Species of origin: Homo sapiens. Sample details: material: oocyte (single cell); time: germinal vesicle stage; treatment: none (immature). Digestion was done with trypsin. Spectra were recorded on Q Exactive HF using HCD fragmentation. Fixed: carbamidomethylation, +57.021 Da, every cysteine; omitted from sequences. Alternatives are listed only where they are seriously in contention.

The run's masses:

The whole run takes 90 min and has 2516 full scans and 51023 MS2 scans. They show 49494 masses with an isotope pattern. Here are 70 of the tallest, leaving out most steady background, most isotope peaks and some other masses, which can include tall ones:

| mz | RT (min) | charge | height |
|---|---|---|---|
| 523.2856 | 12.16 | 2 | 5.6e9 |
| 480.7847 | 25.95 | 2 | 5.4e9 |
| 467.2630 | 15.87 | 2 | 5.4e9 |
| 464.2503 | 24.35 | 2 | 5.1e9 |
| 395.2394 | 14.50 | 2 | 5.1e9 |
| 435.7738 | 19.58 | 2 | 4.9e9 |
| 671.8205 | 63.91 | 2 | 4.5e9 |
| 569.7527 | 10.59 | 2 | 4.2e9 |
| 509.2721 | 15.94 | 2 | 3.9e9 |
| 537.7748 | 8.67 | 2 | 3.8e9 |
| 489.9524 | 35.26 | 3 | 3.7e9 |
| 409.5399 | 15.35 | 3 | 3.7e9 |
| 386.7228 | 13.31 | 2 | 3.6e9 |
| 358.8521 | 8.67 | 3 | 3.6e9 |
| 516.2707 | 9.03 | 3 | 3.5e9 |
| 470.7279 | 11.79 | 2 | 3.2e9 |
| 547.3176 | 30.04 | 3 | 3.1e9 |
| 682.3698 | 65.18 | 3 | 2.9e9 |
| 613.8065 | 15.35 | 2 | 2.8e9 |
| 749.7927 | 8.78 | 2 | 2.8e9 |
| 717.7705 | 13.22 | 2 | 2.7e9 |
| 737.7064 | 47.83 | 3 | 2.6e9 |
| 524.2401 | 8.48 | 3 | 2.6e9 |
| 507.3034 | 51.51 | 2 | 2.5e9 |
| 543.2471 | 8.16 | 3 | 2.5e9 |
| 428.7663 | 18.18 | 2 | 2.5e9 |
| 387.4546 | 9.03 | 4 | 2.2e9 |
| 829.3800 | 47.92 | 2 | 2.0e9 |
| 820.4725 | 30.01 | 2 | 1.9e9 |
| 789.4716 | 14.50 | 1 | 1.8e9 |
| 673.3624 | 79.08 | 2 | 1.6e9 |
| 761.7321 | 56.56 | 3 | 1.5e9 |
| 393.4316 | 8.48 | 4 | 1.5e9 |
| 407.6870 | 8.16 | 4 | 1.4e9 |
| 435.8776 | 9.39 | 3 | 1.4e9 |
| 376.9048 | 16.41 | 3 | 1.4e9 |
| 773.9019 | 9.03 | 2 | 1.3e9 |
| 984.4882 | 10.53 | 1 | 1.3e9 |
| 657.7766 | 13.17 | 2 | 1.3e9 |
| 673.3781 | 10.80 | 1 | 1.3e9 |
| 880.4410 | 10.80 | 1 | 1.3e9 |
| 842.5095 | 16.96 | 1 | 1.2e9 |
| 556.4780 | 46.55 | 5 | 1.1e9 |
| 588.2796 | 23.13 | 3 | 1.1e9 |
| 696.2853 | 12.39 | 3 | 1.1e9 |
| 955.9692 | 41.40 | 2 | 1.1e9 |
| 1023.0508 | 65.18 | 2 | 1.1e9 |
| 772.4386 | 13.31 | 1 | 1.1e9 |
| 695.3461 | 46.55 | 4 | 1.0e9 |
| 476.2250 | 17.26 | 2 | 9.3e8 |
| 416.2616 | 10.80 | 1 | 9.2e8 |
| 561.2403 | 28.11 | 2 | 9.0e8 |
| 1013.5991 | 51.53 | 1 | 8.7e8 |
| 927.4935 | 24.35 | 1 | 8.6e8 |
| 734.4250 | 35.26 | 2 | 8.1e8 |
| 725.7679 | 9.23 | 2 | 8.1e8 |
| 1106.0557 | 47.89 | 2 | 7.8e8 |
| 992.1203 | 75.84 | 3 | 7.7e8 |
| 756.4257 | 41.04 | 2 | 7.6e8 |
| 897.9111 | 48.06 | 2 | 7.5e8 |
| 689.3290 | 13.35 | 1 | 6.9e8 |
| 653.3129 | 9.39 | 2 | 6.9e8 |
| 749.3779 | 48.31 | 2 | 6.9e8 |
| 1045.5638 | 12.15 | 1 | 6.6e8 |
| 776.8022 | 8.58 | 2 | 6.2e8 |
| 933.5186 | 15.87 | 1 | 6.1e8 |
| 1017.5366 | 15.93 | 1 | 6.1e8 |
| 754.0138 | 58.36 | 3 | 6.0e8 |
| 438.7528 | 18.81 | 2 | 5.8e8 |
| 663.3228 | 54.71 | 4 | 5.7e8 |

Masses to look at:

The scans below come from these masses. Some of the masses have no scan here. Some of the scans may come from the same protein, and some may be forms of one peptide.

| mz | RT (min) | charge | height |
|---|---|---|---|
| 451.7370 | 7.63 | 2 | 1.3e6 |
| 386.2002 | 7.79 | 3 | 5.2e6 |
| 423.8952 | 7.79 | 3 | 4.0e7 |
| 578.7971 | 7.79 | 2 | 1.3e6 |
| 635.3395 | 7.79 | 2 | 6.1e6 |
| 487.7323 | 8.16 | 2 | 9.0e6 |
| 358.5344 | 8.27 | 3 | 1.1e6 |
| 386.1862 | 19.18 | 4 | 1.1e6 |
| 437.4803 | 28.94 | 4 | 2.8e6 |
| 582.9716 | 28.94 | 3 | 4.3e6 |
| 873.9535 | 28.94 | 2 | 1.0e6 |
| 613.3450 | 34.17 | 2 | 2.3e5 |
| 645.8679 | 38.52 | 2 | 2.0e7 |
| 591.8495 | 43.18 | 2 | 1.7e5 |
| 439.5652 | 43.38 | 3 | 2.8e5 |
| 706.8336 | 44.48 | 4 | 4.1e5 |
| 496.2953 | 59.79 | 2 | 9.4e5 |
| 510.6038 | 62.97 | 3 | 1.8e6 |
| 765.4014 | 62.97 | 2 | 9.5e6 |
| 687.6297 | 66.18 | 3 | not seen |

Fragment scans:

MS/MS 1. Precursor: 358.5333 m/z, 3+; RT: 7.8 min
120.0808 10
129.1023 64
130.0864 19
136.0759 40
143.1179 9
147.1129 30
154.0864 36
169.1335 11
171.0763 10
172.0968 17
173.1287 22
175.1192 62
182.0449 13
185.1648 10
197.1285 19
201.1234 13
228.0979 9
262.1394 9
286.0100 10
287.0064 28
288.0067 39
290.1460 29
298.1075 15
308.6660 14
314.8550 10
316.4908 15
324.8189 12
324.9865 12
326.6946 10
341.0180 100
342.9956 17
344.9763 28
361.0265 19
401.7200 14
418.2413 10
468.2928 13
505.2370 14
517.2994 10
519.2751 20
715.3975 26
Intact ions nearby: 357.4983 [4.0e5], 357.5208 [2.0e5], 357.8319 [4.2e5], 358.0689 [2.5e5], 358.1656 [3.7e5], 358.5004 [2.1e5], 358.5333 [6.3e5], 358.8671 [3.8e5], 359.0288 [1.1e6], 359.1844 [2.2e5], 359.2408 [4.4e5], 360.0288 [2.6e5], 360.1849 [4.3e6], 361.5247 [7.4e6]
Proposed peptide: IGTSPVKEDK (strong, 90%)
What each peak is: 129.1023 -> y1-H2O+; 130.0864 -> y1-NH3+; 143.1179 -> a2+; 147.1129 -> y1+; 262.1394 -> y2+; 401.7200 -> y7++; 519.2751 -> y4+; 715.3975 -> y6+

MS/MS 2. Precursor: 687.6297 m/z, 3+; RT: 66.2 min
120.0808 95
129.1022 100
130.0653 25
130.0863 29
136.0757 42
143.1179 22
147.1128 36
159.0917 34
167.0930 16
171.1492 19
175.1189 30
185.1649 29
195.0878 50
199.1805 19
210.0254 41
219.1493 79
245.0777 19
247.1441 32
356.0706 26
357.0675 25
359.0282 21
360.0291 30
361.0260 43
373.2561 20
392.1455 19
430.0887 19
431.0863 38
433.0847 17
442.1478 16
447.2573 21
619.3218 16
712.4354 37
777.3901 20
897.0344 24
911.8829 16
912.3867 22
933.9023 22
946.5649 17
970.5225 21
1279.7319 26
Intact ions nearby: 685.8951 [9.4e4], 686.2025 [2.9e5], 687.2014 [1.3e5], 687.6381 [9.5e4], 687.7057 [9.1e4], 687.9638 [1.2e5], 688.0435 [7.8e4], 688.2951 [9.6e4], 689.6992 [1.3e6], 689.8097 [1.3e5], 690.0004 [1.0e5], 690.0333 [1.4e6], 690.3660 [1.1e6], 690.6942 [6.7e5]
Proposed peptide: GHYTEGAELMESVMDVVR with a calcium ion in place of two protons (+37.947 Da) (unlocalised) (weak, 40%); or something unlisted (weak, 60%)
What each peak is: 136.0757 -> Y immonium; 167.0930 -> a2+; 175.1189 -> y1+; 195.0878 -> b2+; 373.2561 -> y3+; 442.1478 -> b8++; 619.3218 -> y5+; 933.9023 -> y16++

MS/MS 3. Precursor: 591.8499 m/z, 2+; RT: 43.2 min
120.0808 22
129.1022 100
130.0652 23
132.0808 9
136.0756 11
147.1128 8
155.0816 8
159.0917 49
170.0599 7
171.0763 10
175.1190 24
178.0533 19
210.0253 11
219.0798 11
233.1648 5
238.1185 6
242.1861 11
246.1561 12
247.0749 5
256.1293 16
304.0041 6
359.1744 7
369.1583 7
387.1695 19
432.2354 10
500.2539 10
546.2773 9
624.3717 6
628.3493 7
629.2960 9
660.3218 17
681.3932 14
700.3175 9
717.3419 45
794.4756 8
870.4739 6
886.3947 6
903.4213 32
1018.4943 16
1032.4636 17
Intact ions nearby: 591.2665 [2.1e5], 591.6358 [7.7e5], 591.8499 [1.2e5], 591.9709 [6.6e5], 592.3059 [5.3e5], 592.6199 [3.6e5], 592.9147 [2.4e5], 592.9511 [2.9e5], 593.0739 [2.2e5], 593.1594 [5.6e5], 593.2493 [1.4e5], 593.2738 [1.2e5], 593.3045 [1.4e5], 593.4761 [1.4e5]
Proposed peptide: LFQLGPPSPVK (strong, 90%)
What each peak is: 120.0808 -> F immonium; 129.1022 -> y1-H2O+; 147.1128 -> y1+; 233.1648 -> a2+; 624.3717 -> y6+; 681.3932 -> y7+; 794.4756 -> y8+

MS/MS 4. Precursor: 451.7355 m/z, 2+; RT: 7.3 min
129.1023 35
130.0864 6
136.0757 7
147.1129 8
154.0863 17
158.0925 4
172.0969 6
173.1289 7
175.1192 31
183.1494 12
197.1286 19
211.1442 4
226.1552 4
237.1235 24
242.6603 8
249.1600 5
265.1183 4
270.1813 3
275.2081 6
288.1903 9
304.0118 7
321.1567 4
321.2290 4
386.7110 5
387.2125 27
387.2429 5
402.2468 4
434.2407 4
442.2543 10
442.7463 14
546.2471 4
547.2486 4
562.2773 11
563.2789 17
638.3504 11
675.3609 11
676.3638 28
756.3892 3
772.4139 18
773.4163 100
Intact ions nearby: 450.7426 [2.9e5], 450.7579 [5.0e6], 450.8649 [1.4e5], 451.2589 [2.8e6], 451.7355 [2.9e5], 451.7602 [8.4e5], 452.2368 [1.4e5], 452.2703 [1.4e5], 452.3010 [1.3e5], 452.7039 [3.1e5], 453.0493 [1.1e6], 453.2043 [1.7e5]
Proposed peptide: KQVENER (weak, 55%); or something unlisted (weak, 45%)
What each peak is: 158.0925 -> y1-NH3+; 175.1192 -> y1+; 265.1183 -> y4-H2O++; 547.2486 -> y4+

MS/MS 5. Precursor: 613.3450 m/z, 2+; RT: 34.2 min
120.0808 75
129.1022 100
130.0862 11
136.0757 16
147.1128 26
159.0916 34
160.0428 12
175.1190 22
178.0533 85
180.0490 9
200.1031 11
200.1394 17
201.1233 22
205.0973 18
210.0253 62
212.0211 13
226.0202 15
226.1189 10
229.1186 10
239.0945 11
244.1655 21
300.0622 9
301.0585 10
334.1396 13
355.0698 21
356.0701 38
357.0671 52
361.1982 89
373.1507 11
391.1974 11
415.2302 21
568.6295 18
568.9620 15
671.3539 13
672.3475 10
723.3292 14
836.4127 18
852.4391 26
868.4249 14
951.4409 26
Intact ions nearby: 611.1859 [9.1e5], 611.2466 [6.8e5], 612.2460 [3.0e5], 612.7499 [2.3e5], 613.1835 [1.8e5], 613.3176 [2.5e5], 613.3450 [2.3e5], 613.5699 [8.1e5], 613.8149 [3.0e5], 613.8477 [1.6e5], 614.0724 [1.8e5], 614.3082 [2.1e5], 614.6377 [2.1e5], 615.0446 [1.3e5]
Proposed peptide: EVLEQLVGPNK (strong, 90%)
What each peak is: 129.1022 -> y1-H2O+; 130.0862 -> y1-NH3+; 147.1128 -> y1+; 201.1233 -> a2+; 229.1186 -> b2+; 415.2302 -> y4+
Likely co-fragmented peptide: FKDLGEENFK, charge 2, m/z 613.81; its peaks: 391.1974 -> b3+; 723.3292 -> y6+; 836.4127 -> y7+; 951.4409 -> y8+

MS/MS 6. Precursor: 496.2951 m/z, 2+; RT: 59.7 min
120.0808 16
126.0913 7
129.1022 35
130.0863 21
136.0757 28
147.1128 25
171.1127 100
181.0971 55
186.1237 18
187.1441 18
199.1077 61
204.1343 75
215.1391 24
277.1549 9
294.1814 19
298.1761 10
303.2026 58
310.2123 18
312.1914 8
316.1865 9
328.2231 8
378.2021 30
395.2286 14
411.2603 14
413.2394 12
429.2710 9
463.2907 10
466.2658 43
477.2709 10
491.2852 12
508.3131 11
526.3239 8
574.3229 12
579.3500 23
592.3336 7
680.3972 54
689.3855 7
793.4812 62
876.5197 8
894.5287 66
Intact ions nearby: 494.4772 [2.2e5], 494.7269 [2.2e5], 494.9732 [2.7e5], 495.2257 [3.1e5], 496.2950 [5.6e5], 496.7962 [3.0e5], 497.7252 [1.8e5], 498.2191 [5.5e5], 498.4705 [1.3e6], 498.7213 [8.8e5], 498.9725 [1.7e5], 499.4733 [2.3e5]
Proposed peptide: LTPTLYVGK (very strong, 99%)
What each peak is: 129.1022 -> y1-H2O+; 130.0863 -> y1-NH3+; 136.0757 -> Y immonium; 147.1128 -> y1+; 171.1127 -> int. TP-CO; 181.0971 -> int. TP-H2O; 186.1237 -> y2-H2O+; 187.1441 -> a2+; 199.1077 -> int. TP; 204.1343 -> y2+; 215.1391 -> b2+; 277.1549 -> int. LY; 294.1814 -> b3-H2O+; 303.2026 -> y3+; 312.1914 -> b3+; 378.2021 -> int. TLY; 395.2286 -> b4-H2O+; 413.2394 -> b4+; 466.2658 -> y4+; 477.2709 -> int. TLYV; 508.3131 -> b5-H2O+; 526.3239 -> b5+; 574.3229 -> int. PTLYV; 579.3500 -> y5+; 680.3972 -> y6+; 689.3855 -> b6+

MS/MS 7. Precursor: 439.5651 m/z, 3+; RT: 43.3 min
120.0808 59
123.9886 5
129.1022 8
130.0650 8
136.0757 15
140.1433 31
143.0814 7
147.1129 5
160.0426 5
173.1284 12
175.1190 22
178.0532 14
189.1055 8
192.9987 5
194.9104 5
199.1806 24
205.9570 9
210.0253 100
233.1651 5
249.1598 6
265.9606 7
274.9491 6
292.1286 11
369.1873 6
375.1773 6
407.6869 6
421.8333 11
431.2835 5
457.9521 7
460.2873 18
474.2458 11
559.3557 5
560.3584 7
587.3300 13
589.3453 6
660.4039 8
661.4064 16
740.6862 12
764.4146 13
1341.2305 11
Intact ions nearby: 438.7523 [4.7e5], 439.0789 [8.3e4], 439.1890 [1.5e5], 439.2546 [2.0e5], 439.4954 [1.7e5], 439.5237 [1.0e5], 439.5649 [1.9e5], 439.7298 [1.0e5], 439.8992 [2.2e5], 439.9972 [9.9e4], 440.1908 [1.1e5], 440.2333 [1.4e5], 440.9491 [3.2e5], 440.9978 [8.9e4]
Proposed peptide: LILYHWTHSF (weak, 55%); or something unlisted (weak, 45%)
What each peak is: 120.0808 -> F immonium; 136.0757 -> Y immonium; 199.1806 -> a2+; 407.6869 -> y6++

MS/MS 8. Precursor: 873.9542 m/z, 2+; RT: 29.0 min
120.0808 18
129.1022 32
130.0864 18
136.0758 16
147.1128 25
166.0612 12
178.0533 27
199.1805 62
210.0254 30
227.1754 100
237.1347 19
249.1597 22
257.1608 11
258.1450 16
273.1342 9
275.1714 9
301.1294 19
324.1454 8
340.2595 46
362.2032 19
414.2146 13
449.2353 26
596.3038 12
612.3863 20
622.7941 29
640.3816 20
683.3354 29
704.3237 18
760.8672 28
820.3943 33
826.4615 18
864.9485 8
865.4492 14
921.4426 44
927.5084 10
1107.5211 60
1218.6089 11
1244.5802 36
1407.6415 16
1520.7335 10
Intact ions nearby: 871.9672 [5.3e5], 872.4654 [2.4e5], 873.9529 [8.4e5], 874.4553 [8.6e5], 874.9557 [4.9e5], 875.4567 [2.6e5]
Proposed peptide: LILYHWTHSFSSQK (very strong, 99%)
What each peak is: 120.0808 -> F immonium; 129.1022 -> y1-H2O+; 130.0864 -> y1-NH3+; 136.0758 -> Y immonium; 147.1128 -> y1+; 199.1805 -> a2+; 227.1754 -> b2+; 257.1608 -> y2-H2O+; 258.1450 -> y2-NH3+; 273.1342 -> int. YH-CO; 275.1714 -> y2+; 301.1294 -> int. YH; 324.1454 -> int. HW; 340.2595 -> b3+; 362.2032 -> y3+; 414.2146 -> int. LYH; 449.2353 -> y4+; 596.3038 -> y5+; 612.3863 -> a5+; 622.7941 -> y10++; 640.3816 -> b5+; 683.3354 -> y6+; 704.3237 -> y11++; 760.8672 -> y12++; 820.3943 -> y7+; 826.4615 -> b6+; 864.9485 -> parent-H2O++; 865.4492 -> parent-H2O++ iso1; 921.4426 -> y8+; 927.5084 -> b7+; 1107.5211 -> y9+; 1244.5802 -> y10+; 1407.6415 -> y11+; 1520.7335 -> y12+

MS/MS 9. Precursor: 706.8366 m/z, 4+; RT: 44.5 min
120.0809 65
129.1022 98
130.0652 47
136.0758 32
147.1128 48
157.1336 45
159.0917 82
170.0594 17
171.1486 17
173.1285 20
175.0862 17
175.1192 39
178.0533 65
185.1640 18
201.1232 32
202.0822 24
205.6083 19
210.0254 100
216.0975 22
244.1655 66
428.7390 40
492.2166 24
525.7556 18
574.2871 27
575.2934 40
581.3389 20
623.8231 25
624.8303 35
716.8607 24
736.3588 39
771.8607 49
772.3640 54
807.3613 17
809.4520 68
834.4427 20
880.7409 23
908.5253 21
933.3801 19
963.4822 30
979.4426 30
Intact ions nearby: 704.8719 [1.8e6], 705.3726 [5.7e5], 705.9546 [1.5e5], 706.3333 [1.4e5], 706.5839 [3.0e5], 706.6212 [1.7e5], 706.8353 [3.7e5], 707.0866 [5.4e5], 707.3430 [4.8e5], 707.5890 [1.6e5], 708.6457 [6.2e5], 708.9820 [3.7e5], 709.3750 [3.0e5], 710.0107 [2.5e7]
Proposed peptide: ALKCEEHDVSLPLSEHNEPWFMR (strong, 90%)
What each peak is: 120.0809 -> F immonium; 157.1336 -> a2+; 159.0917 -> W immonium; 175.1192 -> y1+; 492.2166 -> b8++; 736.3588 -> y5+; 771.8607 -> y12++; 772.3640 -> y12++ iso1; 880.7409 -> y21+++; 979.4426 -> y7+

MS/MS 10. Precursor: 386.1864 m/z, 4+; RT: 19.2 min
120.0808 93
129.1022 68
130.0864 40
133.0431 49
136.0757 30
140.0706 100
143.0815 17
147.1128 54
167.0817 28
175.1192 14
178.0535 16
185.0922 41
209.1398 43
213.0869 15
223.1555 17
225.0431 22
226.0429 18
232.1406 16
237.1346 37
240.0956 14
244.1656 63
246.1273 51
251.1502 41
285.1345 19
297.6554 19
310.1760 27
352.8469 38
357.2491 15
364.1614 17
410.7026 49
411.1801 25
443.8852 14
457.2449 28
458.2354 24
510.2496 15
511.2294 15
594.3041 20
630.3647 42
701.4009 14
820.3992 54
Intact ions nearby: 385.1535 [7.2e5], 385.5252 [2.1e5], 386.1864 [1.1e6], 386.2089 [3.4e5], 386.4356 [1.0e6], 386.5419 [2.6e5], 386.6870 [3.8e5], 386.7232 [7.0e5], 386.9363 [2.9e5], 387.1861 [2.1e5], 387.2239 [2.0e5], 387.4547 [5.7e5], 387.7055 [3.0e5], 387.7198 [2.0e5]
Proposed peptide: no reliable match

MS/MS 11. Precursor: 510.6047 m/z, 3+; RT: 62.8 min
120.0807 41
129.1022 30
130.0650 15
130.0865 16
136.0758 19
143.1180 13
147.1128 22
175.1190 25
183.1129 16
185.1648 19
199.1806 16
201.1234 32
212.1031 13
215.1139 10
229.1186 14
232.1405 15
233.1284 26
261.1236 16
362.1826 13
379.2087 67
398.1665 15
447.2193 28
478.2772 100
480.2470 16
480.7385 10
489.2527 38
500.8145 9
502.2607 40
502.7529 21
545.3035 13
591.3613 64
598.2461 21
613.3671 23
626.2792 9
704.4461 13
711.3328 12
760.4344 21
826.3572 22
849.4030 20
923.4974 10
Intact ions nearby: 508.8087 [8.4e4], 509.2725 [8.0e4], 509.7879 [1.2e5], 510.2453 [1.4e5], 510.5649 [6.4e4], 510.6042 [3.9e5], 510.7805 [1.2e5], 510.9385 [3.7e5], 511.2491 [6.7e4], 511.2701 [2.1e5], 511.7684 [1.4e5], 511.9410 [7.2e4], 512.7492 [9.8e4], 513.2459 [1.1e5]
Proposed peptide: LDPNGEAEILVFGR (very strong, 99%)
What each peak is: 120.0807 -> F immonium; 175.1190 -> y1+; 201.1234 -> a2+; 212.1031 -> int. PN; 215.1139 -> y2-NH3+; 229.1186 -> b2+; 232.1405 -> y2+; 362.1826 -> y3-NH3+; 379.2087 -> y3+; 398.1665 -> int. PNGE; 478.2772 -> y4+; 591.3613 -> y5+; 598.2461 -> int. PNGEAE; 626.2792 -> b6+; 704.4461 -> y6+; 826.3572 -> b8+

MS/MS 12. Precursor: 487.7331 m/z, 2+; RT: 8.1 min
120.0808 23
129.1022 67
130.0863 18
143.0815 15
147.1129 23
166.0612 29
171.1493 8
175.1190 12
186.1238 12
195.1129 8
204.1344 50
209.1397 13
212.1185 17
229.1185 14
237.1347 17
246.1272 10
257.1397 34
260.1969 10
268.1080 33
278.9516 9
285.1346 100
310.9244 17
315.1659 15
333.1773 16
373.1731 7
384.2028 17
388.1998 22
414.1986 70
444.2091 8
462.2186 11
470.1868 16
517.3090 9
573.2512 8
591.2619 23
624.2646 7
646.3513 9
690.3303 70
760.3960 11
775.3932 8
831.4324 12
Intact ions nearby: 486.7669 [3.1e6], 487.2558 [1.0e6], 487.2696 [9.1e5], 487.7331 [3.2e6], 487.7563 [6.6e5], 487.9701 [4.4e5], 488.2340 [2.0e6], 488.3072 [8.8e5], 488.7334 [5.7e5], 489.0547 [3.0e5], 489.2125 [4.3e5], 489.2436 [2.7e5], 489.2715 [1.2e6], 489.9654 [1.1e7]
Proposed peptide: FHVEEEGK (very strong, 99%)
What each peak is: 120.0808 -> F immonium; 129.1022 -> y1-H2O+; 130.0863 -> y1-NH3+; 147.1129 -> y1+; 186.1238 -> y2-H2O+; 204.1344 -> y2+; 209.1397 -> int. HV-CO; 229.1185 -> int. VE; 237.1347 -> int. HV; 257.1397 -> a2+; 285.1346 -> b2+; 315.1659 -> y3-H2O+; 333.1773 -> y3+; 384.2028 -> b3+; 414.1986 -> y7++; 444.2091 -> y4-H2O+; 462.2186 -> y4+; 573.2512 -> y5-H2O+; 591.2619 -> y5+; 690.3303 -> y6+

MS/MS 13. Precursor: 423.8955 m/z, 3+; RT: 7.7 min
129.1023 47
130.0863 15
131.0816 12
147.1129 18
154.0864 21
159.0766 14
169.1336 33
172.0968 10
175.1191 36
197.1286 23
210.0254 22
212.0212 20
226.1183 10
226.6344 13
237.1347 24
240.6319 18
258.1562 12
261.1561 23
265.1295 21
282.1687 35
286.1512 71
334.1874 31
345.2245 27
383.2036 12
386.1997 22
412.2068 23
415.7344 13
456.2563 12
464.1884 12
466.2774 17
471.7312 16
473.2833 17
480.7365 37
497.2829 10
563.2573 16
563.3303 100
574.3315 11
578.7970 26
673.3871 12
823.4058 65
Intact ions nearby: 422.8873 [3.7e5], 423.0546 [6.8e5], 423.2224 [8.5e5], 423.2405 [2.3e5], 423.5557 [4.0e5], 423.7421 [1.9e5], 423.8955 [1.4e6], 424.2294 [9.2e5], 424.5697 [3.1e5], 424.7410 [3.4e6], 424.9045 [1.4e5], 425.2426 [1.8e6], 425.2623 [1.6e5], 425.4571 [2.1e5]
Proposed peptide: IPVHPNDHVNK (very strong, 99%)
What each peak is: 129.1023 -> y1-H2O+; 130.0863 -> y1-NH3+; 131.0816 -> y2++; 147.1129 -> y1+; 240.6319 -> y4-NH3++; 261.1561 -> y2+; 334.1874 -> int. PVH; 386.1997 -> y10+++; 412.2068 -> y7++; 464.1884 -> int. HPND; 471.7312 -> y8-H2O++; 480.7365 -> y8++; 497.2829 -> y4+; 563.2573 -> int. PNDHV; 578.7970 -> y10++; 823.4058 -> y7+

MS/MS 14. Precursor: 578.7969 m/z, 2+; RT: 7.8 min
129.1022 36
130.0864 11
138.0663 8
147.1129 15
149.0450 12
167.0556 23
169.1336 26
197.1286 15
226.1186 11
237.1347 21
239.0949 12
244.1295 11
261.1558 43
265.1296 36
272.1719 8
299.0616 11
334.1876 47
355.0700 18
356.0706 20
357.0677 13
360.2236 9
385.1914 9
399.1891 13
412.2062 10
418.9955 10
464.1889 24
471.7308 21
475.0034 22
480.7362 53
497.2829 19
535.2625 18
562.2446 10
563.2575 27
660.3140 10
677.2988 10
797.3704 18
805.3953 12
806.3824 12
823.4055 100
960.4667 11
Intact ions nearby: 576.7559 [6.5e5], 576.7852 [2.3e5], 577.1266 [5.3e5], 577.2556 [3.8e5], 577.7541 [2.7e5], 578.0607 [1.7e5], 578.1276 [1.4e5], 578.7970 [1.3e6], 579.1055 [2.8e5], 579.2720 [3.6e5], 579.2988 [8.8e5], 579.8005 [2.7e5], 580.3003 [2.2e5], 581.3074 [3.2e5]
Against scan 13, this peptide measures about 113.09 Da lighter. The two peak together, so the shorter may have broken off the longer in the ion source. The peaks in common include that scan's y1+, y2+, y4+, y7+, y7++ and y8++.
Proposed peptide: PVHPNDHVNK (very strong, 99%)
What each peak is: 129.1022 -> y1-H2O+; 130.0864 -> y1-NH3+; 147.1129 -> y1+; 169.1336 -> a2+; 197.1286 -> b2+; 237.1347 -> int. VH; 244.1295 -> y2-NH3+; 261.1558 -> y2+; 334.1876 -> b3+; 360.2236 -> y3+; 399.1891 -> b7++; 412.2062 -> y7++; 464.1889 -> int. HPND; 471.7308 -> y8-H2O++; 480.7362 -> y8++; 497.2829 -> y4+; 563.2575 -> int. PNDHV; 660.3140 -> b6+; 677.2988 -> int. PNDHVN; 797.3704 -> b7+; 805.3953 -> y7-H2O+; 806.3824 -> y7-NH3+; 823.4055 -> y7+; 960.4667 -> y8+

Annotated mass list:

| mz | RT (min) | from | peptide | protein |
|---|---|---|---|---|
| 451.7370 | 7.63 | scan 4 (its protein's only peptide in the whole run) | KQVENER (uncertain) | PNN, if the peptide is right (rests on one peptide) |
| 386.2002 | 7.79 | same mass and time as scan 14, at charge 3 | PVHPNDHVNK | FH |
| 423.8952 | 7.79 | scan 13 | IPVHPNDHVNK | FH |
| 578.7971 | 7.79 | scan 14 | PVHPNDHVNK | FH |
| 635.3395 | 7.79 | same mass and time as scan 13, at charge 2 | IPVHPNDHVNK | FH |
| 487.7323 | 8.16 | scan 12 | FHVEEEGK | PGK1 (or a close relative) |
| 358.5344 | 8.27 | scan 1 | IGTSPVKEDK | ITPR1 |
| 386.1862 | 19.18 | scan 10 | unknown | - |
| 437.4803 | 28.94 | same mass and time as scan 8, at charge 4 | LILYHWTHSFSSQK | GDAP1 |
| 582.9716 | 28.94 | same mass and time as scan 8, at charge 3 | LILYHWTHSFSSQK | GDAP1 |
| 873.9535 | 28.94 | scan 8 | LILYHWTHSFSSQK | GDAP1 |
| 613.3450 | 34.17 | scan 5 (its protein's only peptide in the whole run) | EVLEQLVGPNK | AMN1 (rests on one peptide) |
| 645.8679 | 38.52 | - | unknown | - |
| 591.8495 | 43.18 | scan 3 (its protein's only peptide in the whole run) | LFQLGPPSPVK | PTTG1 (or a close relative) (rests on one peptide) |
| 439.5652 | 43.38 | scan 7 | LILYHWTHSF (uncertain) | GDAP1, if the peptide is right |
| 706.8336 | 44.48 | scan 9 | ALKCEEHDVSLPLSEHNEPWFMR | GDAP1 |
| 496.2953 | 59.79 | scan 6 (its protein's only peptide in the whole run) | LTPTLYVGK | ERN1 (rests on one peptide) |
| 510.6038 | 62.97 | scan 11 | LDPNGEAEILVFGR | KHDC3L |
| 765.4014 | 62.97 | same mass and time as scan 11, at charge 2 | LDPNGEAEILVFGR | KHDC3L |
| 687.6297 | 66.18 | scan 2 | GHYTEGAELMESVMDVVR, carrying a calcium ion in place of two protons (+37.947 Da) at an undetermined site (only a guess) | TUBB8, if the peptide is right |

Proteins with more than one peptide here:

- Scans 8 and 9: 2 peptides of Ganglioside-induced differentiation-associated protein 1 (GDAP1, Q8TB36). These scans cover residues 26-39 and 48-70 of its 358 residues. Scan 7 may belong here too.
- Scans 13 and 14: 2 peptides of Fumarate hydratase, mitochondrial (FH, P07954). These scans cover residues 173-183 of its 510 residues.